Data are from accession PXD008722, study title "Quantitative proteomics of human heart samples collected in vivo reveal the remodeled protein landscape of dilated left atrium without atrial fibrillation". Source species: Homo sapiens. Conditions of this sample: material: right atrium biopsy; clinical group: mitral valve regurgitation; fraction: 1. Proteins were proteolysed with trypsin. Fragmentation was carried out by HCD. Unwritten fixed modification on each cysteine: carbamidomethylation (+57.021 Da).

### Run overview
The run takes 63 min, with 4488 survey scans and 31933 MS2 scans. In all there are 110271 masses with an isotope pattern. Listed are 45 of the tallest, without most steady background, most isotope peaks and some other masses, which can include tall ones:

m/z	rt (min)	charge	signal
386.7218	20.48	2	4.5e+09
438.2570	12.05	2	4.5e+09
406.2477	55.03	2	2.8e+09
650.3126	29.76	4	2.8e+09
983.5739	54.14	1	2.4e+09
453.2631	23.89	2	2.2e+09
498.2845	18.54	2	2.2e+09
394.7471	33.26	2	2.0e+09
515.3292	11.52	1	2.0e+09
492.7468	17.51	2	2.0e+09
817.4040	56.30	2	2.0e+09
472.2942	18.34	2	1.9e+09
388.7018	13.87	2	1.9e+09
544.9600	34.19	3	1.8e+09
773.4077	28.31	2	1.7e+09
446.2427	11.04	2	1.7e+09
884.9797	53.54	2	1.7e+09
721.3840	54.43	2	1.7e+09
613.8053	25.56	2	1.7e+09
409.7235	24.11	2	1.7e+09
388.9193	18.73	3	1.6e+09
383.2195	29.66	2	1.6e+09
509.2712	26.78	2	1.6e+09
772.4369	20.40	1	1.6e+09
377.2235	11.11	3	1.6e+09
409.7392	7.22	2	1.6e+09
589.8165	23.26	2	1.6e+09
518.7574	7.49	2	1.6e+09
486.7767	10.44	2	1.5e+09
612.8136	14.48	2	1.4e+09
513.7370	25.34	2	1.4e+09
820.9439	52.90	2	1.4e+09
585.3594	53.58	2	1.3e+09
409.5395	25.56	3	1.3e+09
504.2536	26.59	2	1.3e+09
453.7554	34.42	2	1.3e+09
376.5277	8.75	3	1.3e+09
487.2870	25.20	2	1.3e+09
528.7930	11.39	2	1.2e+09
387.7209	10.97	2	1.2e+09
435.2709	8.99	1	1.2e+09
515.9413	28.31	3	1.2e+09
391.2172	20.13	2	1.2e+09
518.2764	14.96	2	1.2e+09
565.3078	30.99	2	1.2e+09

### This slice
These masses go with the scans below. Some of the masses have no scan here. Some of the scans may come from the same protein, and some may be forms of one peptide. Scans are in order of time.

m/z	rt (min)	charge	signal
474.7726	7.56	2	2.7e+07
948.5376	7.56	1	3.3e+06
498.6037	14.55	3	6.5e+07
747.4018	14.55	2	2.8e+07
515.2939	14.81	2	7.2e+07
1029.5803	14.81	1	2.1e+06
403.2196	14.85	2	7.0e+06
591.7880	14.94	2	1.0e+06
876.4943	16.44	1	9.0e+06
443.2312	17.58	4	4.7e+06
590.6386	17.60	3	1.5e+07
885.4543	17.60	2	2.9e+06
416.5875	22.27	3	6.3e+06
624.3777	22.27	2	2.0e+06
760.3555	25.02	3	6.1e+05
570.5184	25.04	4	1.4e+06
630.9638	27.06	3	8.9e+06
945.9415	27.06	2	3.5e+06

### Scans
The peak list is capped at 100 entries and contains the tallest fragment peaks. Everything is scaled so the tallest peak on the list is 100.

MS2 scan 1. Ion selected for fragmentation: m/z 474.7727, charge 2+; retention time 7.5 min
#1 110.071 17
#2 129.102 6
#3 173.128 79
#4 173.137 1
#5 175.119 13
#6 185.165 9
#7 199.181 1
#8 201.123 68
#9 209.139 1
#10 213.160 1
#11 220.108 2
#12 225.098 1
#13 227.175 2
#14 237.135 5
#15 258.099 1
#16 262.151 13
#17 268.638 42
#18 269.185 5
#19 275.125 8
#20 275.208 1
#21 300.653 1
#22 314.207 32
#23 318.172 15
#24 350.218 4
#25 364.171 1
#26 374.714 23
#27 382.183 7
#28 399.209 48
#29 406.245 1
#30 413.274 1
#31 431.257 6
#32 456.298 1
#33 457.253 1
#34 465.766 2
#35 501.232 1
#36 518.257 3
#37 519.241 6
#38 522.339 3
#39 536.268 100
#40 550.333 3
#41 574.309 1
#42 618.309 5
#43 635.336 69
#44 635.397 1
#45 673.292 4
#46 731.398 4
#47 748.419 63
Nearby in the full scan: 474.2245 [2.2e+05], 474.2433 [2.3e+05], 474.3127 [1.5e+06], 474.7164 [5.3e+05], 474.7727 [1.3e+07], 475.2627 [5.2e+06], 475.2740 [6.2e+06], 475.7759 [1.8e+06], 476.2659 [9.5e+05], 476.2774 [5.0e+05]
Assigned peaks: y1 = 175.119, y2 = 262.151, y3 = 399.209, y4 = 536.268, y4 2+ = 268.638, y5 = 635.336, y5 2+ = 318.172, y6 = 748.419, y6 2+ = 374.714, y7 2+ = 431.257, b2 = 201.123, b3 = 314.207, b4 = 413.274, b5 = 550.333, y3-NH3 = 382.183, y4-H2O = 518.257, y4-NH3 = 519.241, y5-NH3 = 618.309, y6-NH3 = 731.398, a2 = 173.128, a5 = 522.339, precursor-H2O 2+ = 465.766, int. LV-CO = 185.165, int. LL-CO = 199.181, int. VH-CO = 209.139, int. LV = 213.160, int. HS = 225.098, int. LL = 227.175, int. VH = 237.135, int. HH = 275.125, int. LVH = 350.218, imm H = 110.071
Interpretation: SLLVHHSR
Conf.: 0.99
Runners-up: none found
Source protein: Ribosomal protein uL3-like (RPL3L, Q92901)

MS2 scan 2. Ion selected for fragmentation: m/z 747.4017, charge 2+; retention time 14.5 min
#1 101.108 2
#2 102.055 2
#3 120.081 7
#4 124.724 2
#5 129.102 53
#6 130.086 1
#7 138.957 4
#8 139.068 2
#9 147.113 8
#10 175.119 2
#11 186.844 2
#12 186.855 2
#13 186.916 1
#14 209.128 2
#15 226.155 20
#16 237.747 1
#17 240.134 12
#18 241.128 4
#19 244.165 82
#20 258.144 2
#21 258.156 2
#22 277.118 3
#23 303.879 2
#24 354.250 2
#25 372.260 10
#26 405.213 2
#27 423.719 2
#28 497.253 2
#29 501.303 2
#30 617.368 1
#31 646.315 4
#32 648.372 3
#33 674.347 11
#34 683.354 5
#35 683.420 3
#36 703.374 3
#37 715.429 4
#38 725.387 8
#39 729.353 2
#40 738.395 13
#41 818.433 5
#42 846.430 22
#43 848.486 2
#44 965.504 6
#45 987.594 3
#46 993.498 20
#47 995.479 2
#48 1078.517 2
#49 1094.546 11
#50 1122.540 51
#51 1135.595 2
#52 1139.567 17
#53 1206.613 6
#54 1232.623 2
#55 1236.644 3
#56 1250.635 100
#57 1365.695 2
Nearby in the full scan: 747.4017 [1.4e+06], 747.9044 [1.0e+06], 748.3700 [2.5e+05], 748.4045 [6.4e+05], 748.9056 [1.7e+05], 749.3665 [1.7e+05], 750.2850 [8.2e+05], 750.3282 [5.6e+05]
Assigned peaks: y1 = 147.113, y2 = 244.165, y3 = 372.260, y4 = 501.303, y5 = 648.372, y7 = 848.486, y10 = 1135.595, y11 = 1236.644, b2 = 258.156, b6 = 646.315, b8 = 846.430, b8 2+ = 423.719, b9 = 993.498, b9 2+ = 497.253, b10 = 1122.540, b11 = 1250.635, b12 2+ = 674.347, y1-H2O = 129.102, y1-NH3 = 130.086, y2-H2O = 226.155, y3-H2O = 354.250, b2-NH3 = 241.128, b7-H2O = 729.353, b11-H2O = 1232.623, a8 = 818.433, a9 = 965.504, a10 = 1094.546, precursor-H2O 2+ = 738.395, int. EK-H2O = 240.134, int. EK = 258.144, int. FE = 277.118, int. FEK = 405.213, imm K = 101.108, imm E = 102.055, imm F = 120.081
Interpretation: TRTGTETVFEKPK
Conf.: 0.99
Runners-up: none found
Source protein: Musculoskeletal embryonic nuclear protein 1 (MUSTN1, Q8IVN3)

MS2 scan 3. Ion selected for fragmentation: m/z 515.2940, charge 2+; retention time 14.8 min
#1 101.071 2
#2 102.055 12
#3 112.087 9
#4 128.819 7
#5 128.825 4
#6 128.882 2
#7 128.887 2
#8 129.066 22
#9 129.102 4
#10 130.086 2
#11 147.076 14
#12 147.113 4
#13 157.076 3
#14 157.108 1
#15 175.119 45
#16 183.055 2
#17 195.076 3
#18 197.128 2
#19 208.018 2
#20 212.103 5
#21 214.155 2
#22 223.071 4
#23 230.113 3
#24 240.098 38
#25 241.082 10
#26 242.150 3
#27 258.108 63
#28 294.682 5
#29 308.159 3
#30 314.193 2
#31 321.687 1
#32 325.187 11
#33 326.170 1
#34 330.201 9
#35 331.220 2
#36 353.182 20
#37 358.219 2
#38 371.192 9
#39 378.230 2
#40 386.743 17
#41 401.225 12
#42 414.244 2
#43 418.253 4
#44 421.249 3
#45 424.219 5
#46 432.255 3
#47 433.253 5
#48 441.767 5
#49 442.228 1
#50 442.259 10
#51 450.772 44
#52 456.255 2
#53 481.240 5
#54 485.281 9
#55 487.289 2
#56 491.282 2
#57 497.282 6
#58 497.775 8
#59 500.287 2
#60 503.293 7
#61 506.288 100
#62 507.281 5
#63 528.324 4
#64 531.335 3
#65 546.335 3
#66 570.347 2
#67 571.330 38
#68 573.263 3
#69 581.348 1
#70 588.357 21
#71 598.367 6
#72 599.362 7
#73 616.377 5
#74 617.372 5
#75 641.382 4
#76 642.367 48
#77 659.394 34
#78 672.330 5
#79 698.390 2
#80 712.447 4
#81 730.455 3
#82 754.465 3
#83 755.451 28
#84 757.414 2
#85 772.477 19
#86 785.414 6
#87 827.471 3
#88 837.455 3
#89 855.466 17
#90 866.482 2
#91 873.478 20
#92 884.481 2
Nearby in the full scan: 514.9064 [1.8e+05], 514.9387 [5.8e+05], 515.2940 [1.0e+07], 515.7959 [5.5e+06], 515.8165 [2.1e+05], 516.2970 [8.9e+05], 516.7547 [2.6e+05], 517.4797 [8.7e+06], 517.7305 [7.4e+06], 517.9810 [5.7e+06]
Assigned peaks: y1 = 175.119, y2 = 331.220, y3 = 418.253, y4 = 531.335, y5 = 588.357, y5 2+ = 294.682, y6 = 659.394, y6 2+ = 330.201, y7 = 772.477, y7 2+ = 386.743, y8 2+ = 450.772, b2 = 258.108, b3 = 371.192, b4 = 442.228, b8 = 855.466, y1-H2O = 157.108, y2-NH3 = 314.193, y3-NH3 = 401.225, y5-H2O = 570.347, y5-NH3 = 571.330, y6-H2O = 641.382, y6-NH3 = 642.367, y6-NH3 2+ = 321.687, y7-H2O = 754.465, y7-NH3 = 755.451, y7-NH3 2+ = 378.230, y8-H2O 2+ = 441.767, y8-NH3 2+ = 442.259, b2-H2O = 240.098, b2-NH3 = 241.082, b3-H2O = 353.182, b4-H2O = 424.219, b5-H2O = 481.240, b8-H2O = 837.455, a1 = 102.055, a2 = 230.113, a8 = 827.471, precursor-H2O 2+ = 506.288, int. AG = 129.066, int. QI-CO = 214.155, int. QI = 242.150, int. GLSR = 414.244, imm Q = 101.071, imm R-NH3 = 112.087
Interpretation: EQIAGLSRR
Conf.: 0.99
Runners-up: none found
Source protein: Dystroglycan 1 (DAG1, Q14118)

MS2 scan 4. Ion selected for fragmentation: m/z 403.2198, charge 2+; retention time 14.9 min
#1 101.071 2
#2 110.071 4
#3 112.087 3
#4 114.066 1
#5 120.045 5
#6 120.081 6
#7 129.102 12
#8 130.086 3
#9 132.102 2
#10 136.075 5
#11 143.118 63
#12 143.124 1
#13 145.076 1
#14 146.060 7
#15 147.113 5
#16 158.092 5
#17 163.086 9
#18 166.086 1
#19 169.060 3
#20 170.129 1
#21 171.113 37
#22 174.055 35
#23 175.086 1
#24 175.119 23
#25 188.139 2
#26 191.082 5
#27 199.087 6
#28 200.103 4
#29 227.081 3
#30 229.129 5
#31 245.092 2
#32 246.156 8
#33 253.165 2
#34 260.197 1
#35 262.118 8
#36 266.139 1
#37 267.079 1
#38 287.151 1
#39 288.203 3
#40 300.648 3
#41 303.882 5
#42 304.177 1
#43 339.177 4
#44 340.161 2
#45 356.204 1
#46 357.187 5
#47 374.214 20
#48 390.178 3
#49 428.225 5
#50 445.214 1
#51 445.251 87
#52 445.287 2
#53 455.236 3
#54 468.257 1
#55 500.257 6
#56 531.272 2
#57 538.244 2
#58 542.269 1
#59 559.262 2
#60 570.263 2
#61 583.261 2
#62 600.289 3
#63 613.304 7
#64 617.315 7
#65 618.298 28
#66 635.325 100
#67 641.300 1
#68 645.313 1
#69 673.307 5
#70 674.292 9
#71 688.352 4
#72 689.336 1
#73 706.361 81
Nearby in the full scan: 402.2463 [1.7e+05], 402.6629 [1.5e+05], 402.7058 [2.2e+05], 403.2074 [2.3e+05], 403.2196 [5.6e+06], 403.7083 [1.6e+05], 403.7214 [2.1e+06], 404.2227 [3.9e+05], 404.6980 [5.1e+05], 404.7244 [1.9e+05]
Assigned peaks: y1 = 175.119, y2 = 246.156, y3 = 374.214, y4 = 445.251, y5 = 635.325, y6 = 706.361, b2 = 171.113, y1-NH3 = 158.092, y2-NH3 = 229.129, y3-H2O = 356.204, y3-NH3 = 357.187, y4-NH3 = 428.225, y5-NH3 = 618.298, y6-NH3 = 689.336, b5-H2O = 542.269, b6-H2O = 613.304, a2 = 143.118, int. AQ = 200.103, int. AW(+3.99) = 262.118, int. W(+3.99)AQ = 390.178, imm Q = 101.071, imm R-NH3 = 112.087
Interpretation: VAW(+3.99)AQAR
Conf.: 0.90
Runners-up: none found
Source protein: Ribosomal protein uL3-like (RPL3L, Q92901)

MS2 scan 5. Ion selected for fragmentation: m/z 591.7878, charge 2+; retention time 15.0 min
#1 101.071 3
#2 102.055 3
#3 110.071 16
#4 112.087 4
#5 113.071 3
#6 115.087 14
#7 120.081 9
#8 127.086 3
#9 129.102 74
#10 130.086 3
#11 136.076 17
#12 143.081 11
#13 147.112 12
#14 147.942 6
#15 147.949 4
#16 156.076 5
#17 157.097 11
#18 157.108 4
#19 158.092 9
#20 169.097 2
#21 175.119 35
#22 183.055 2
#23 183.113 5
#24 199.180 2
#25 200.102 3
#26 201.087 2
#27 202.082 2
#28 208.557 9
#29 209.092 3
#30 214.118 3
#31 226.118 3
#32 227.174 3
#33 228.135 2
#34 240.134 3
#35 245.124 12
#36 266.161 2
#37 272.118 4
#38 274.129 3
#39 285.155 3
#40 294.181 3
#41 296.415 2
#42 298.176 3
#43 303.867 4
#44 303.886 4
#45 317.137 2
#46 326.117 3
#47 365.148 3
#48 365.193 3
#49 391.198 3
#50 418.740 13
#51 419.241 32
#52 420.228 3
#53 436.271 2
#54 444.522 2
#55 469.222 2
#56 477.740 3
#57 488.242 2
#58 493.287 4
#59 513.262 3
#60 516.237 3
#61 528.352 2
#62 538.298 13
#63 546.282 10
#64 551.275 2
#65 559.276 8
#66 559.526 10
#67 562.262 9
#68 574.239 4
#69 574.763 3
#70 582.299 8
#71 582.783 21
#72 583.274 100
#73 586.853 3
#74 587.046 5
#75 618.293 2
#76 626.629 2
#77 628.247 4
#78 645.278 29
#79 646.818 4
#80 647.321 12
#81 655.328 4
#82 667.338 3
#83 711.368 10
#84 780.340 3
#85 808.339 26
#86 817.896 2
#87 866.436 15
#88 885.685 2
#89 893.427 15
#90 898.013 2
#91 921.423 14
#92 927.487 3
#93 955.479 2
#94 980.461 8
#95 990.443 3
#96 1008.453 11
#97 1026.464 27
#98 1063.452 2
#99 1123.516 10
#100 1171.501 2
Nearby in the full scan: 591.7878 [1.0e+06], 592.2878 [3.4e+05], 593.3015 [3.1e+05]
Assigned peaks: y1 = 175.119, y4 = 538.298, y5 = 667.338, y7 = 866.436, y8 = 1026.464, b2 = 317.137, b4 = 516.237, b5 = 645.278, b6 = 808.339, b7 = 921.423, b8 = 1008.453, y1-H2O = 157.108, y1-NH3 = 158.092, y2-NH3 = 245.124, b5-NH3 = 628.247, b8-H2O = 990.443, a4 = 488.242, a6 = 780.340, a7 = 893.427, a8 = 980.461, precursor-H2O 2+ = 582.783, precursor-NH3 2+ = 583.274, int. AQ = 200.102, imm Q = 101.071, imm E = 102.055, imm R-NH3 = 112.087, imm Y = 136.076
Interpretation: RCAQEYLSR
Conf.: 0.99
Runners-up: none found
Source protein: Transforming acidic coiled-coil-containing protein 2 (TACC2, O95359)

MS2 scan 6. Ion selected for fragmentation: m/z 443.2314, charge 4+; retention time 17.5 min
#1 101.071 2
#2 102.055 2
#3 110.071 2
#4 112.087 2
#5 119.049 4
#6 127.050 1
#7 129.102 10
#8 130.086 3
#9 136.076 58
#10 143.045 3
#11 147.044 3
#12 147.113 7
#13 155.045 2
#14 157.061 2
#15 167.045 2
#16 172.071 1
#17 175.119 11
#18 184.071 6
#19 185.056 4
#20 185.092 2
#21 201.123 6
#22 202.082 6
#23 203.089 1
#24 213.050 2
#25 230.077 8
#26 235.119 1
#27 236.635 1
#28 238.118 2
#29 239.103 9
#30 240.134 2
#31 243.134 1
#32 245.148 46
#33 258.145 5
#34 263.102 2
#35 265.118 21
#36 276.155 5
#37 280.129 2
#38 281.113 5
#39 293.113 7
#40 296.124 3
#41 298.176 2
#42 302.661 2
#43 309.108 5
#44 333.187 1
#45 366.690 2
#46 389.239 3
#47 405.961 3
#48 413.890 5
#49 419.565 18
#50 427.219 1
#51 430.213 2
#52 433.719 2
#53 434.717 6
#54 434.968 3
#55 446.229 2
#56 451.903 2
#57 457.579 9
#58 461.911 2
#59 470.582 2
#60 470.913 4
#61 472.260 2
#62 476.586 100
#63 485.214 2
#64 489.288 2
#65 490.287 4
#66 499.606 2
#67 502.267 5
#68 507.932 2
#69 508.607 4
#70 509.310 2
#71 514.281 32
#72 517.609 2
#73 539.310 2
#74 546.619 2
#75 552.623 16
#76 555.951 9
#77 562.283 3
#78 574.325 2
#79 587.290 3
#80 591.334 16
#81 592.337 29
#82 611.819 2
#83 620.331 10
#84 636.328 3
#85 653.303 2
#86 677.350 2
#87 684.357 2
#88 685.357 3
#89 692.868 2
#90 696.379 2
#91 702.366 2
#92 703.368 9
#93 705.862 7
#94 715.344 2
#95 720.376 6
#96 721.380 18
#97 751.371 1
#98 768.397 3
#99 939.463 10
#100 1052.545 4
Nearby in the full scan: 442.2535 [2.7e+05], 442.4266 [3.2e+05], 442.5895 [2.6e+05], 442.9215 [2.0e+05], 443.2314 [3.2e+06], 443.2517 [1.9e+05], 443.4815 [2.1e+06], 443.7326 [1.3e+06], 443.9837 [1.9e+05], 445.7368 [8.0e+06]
Assigned peaks: y1 = 175.119, y4 = 489.288, y4 2+ = 245.148, y5 2+ = 302.661, y6 2+ = 366.690, y9 2+ = 502.267, y11 3+ = 419.565, y12 3+ = 457.579, y13 3+ = 476.586, y14 3+ = 514.281, y15 3+ = 552.623, b2 = 230.077, y4-NH3 = 472.260, y4-NH3 2+ = 236.635, y5-NH3 = 587.290, y6-NH3 = 715.344, y11-NH3 2+ = 620.331, y12-NH3 2+ = 677.350, y13-NH3 2+ = 705.862, b2-NH3 = 213.050, a2 = 202.082, int. GN = 172.071, imm Q = 101.071, imm R-NH3 = 112.087
Interpretation: NDLGNPRGTLQDGTRR
Conf.: 0.99
Runners-up: none found
Source protein: All-trans-retinol dehydrogenase [NAD(+)] ADH1B (ADH1B, P00325) (or a close relative)

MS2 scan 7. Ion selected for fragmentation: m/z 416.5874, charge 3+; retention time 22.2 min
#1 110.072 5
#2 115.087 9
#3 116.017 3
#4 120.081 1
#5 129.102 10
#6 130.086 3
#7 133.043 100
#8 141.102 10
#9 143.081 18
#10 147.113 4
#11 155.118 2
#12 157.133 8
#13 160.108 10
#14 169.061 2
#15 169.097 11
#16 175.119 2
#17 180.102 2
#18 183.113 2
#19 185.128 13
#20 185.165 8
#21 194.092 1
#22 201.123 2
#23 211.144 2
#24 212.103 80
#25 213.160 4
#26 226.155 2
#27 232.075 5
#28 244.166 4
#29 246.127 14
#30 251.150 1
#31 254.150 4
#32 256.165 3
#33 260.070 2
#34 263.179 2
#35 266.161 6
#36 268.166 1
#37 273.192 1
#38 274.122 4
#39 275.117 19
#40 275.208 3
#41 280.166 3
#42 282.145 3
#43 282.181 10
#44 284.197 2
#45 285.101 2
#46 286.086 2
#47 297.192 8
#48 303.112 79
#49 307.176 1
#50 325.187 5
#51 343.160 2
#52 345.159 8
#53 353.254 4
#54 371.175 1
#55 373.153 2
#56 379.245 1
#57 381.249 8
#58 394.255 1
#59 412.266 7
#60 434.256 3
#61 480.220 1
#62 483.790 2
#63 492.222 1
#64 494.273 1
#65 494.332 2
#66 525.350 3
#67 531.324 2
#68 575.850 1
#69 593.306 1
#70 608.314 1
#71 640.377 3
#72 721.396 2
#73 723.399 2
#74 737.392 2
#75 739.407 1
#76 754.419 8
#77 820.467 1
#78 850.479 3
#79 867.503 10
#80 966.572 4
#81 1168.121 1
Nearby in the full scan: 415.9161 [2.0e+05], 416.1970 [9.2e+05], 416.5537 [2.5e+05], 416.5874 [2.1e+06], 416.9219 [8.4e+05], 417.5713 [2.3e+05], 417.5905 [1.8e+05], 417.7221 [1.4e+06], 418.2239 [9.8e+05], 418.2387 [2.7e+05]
Assigned peaks: y1 = 147.113, y2 = 275.208, y3 = 412.266, y4 = 525.350, y4 2+ = 263.179, y5 = 640.377, y6 = 754.419, y7 = 867.503, y7 2+ = 434.256, y8 = 966.572, y8 2+ = 483.790, y10 2+ = 575.850, b2 = 169.097, b3 = 282.181, b4 = 381.249, b5 = 494.332, b7 = 723.399, y1-H2O = 129.102, y1-NH3 = 130.086, y3-H2O = 394.255, y6-NH3 = 737.392, y7-NH3 = 850.479, y9-H2O 2+ = 531.324, a2 = 141.102, a4 = 353.254, imm H = 110.072
Interpretation: PALVLNDIHKK
Conf.: 0.99
Runners-up: none found
Source protein: Dystroglycan 1 (DAG1, Q14118)

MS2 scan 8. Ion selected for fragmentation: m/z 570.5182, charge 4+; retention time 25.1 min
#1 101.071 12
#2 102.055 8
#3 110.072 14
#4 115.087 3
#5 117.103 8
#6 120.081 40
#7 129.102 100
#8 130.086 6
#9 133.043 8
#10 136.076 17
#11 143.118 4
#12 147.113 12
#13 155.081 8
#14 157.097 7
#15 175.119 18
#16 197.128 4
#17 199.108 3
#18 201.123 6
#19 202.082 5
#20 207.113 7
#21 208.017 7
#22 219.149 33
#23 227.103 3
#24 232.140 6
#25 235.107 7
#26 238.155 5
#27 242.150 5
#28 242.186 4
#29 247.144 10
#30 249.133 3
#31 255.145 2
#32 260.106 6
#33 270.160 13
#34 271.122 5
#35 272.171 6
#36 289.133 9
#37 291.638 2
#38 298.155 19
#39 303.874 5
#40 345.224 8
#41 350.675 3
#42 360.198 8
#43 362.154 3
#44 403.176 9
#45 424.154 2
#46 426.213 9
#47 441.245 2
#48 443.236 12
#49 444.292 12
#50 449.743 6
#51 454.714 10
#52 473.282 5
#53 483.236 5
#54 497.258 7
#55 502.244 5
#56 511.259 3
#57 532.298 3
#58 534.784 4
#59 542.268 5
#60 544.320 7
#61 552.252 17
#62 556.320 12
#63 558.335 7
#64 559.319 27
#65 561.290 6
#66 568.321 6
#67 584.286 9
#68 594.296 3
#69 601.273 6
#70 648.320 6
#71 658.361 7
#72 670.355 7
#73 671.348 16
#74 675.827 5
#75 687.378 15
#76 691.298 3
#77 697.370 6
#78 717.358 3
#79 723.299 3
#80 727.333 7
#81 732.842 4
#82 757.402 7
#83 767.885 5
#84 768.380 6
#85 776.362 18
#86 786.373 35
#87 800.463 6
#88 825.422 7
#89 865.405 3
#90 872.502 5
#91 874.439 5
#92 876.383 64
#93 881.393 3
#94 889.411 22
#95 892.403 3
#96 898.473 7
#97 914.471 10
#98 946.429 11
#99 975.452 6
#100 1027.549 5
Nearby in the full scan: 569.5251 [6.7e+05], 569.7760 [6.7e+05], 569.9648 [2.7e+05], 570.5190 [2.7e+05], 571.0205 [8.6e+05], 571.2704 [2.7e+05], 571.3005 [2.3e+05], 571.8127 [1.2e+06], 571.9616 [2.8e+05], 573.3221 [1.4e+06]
Assigned peaks: y1 = 175.119, y2 = 272.171, y4 = 443.236, y5 = 556.320, y6 = 671.348, y7 = 786.373, y8 = 914.471, y9 = 1027.549, y10 2+ = 594.296, y11 2+ = 675.827, y12 2+ = 732.842, y13 2+ = 776.362, y15 2+ = 889.411, y16 2+ = 946.429, y18 3+ = 727.333, b2 = 260.106, b4 = 502.244, y2-NH3 = 255.145, y4-NH3 = 426.213, b5-NH3 2+ = 291.638, int. CKN = 403.176, imm E = 102.055, imm C(cam) = 133.043, imm Y = 136.076
Interpretation: VCKNPESNYCLKN(+0.98)DLGNPR
Conf.: 0.99
Runners-up: none found
Source protein: All-trans-retinol dehydrogenase [NAD(+)] ADH1B (ADH1B, P00325)

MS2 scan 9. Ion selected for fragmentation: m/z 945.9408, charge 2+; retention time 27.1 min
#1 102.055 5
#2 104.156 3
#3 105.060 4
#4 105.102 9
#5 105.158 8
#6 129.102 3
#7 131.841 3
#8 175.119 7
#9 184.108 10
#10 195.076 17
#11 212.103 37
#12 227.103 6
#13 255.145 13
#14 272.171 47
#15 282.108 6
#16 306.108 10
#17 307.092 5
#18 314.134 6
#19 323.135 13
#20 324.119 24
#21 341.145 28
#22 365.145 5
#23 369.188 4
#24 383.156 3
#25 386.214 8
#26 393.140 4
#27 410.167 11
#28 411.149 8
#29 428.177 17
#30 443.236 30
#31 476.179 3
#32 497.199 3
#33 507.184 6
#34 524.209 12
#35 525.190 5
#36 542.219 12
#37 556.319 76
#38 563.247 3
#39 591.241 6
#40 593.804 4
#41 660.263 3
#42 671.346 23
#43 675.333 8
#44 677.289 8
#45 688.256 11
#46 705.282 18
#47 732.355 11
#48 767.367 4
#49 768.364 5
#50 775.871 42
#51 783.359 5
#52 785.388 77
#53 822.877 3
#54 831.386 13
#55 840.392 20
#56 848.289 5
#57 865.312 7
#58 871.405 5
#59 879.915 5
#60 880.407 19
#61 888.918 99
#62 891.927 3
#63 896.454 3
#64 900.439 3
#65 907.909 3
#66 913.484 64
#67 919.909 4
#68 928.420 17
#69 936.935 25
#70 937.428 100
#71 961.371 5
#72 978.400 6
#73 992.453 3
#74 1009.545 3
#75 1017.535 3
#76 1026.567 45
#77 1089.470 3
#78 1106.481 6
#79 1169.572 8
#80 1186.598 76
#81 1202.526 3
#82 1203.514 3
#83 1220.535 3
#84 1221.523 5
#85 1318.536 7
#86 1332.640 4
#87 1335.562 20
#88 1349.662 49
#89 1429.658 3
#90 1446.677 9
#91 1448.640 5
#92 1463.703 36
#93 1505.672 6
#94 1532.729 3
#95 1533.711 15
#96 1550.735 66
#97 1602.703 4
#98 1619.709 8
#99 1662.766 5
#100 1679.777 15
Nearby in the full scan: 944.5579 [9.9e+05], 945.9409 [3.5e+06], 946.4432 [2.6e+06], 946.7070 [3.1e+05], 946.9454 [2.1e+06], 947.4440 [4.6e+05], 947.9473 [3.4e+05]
Relative to scan 8, this peptide measures about 388.18 Da lighter. The peaks in common include scan 8's y1, y2, y4, y5 and y6.
Assigned peaks: y1 = 175.119, y2 = 272.171, y3 = 386.214, y4 = 443.236, y5 = 556.319, y6 = 671.346, y7 = 785.388, y8 = 913.484, y9 = 1026.567, y10 = 1186.598, y10 2+ = 593.804, y11 = 1349.662, y11 2+ = 675.333, y12 = 1463.703, y12 2+ = 732.355, y13 = 1550.735, y13 2+ = 775.871, y14 = 1679.777, y14 2+ = 840.392, y15 2+ = 888.918, b2 = 212.103, b3 = 341.145, b4 = 428.177, b5 = 542.219, b6 = 705.282, b7 = 865.312, b8 = 978.400, b9 = 1106.481, b10 = 1220.535, b11 = 1335.562, b12 = 1448.640, b13 = 1505.672, b14 = 1619.709, y2-NH3 = 255.145, y3-NH3 = 369.188, y7-NH3 = 768.364, y8-NH3 = 896.454, y9-NH3 = 1009.545, y10-NH3 = 1169.572, y11-NH3 = 1332.640, y12-NH3 = 1446.677, y13-H2O = 1532.729, y13-NH3 = 1533.711, y14-H2O 2+ = 831.386, y15-H2O 2+ = 879.915, y15-NH3 2+ = 880.407, b2-NH3 = 195.076, b3-H2O = 323.135, b3-NH3 = 324.119, b4-H2O = 410.167, b4-NH3 = 411.149, b5-H2O = 524.209, b5-NH3 = 525.190, b6-NH3 = 688.256, b7-NH3 = 848.289, b8-NH3 = 961.371, b9-NH3 = 1089.470, b10-H2O = 1202.526, b10-NH3 = 1203.514, b11-NH3 = 1318.536, a2 = 184.108, a6 = 677.289, precursor-H2O 2+ = 936.935, precursor-NH3 2+ = 937.428, int. PE = 227.103, int. PES = 314.134, int. SNY = 365.145, int. PESNY = 591.241, imm E = 102.055
Interpretation: NPESNYCLKNDLGNPR
Conf.: 0.99
Runners-up: none found
Source protein: All-trans-retinol dehydrogenase [NAD(+)] ADH1B (ADH1B, P00325) (or a close relative)

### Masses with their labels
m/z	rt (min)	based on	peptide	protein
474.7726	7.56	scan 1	SLLVHHSR	RPL3L
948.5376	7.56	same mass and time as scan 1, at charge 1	SLLVHHSR	RPL3L
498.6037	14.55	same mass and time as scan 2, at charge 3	TRTGTETVFEKPK	MUSTN1
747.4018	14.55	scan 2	TRTGTETVFEKPK	MUSTN1
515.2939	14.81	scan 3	EQIAGLSRR	DAG1
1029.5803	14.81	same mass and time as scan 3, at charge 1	EQIAGLSRR	DAG1
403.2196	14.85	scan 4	VAW(+3.99)AQAR	RPL3L
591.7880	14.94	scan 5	RCAQEYLSR	TACC2
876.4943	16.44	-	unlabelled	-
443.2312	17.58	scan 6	NDLGNPRGTLQDGTRR	ADH1B (or a close relative)
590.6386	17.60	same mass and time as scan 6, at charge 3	NDLGNPRGTLQDGTRR	ADH1B (or a close relative)
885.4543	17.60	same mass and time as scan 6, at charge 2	NDLGNPRGTLQDGTRR	ADH1B (or a close relative)
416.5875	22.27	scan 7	PALVLNDIHKK	DAG1
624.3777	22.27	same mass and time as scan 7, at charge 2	PALVLNDIHKK	DAG1
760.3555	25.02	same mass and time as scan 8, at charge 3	VCKNPESNYCLKN(+0.98)DLGNPR	ADH1B
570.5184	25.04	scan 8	VCKNPESNYCLKN(+0.98)DLGNPR	ADH1B
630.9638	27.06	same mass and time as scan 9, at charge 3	NPESNYCLKNDLGNPR	ADH1B (or a close relative)
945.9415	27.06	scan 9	NPESNYCLKNDLGNPR	ADH1B (or a close relative)

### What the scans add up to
- Scans 1 and 4: 2 peptides of Ribosomal protein uL3-like (RPL3L, Q92901). These scans cover residues 194-200 and 350-357 of its 407 residues.
- Scans 3 and 7: 2 peptides of Dystroglycan 1 (DAG1, Q14118). These scans cover residues 616-626 and 672-680 of its 895 residues.
- Scans 6, 8 and 9: 3 peptides of All-trans-retinol dehydrogenase [NAD(+)] ADH1B (ADH1B, P00325). These scans cover residues 103-130 of its 375 residues. 2 of the peptides could also come from a close relative.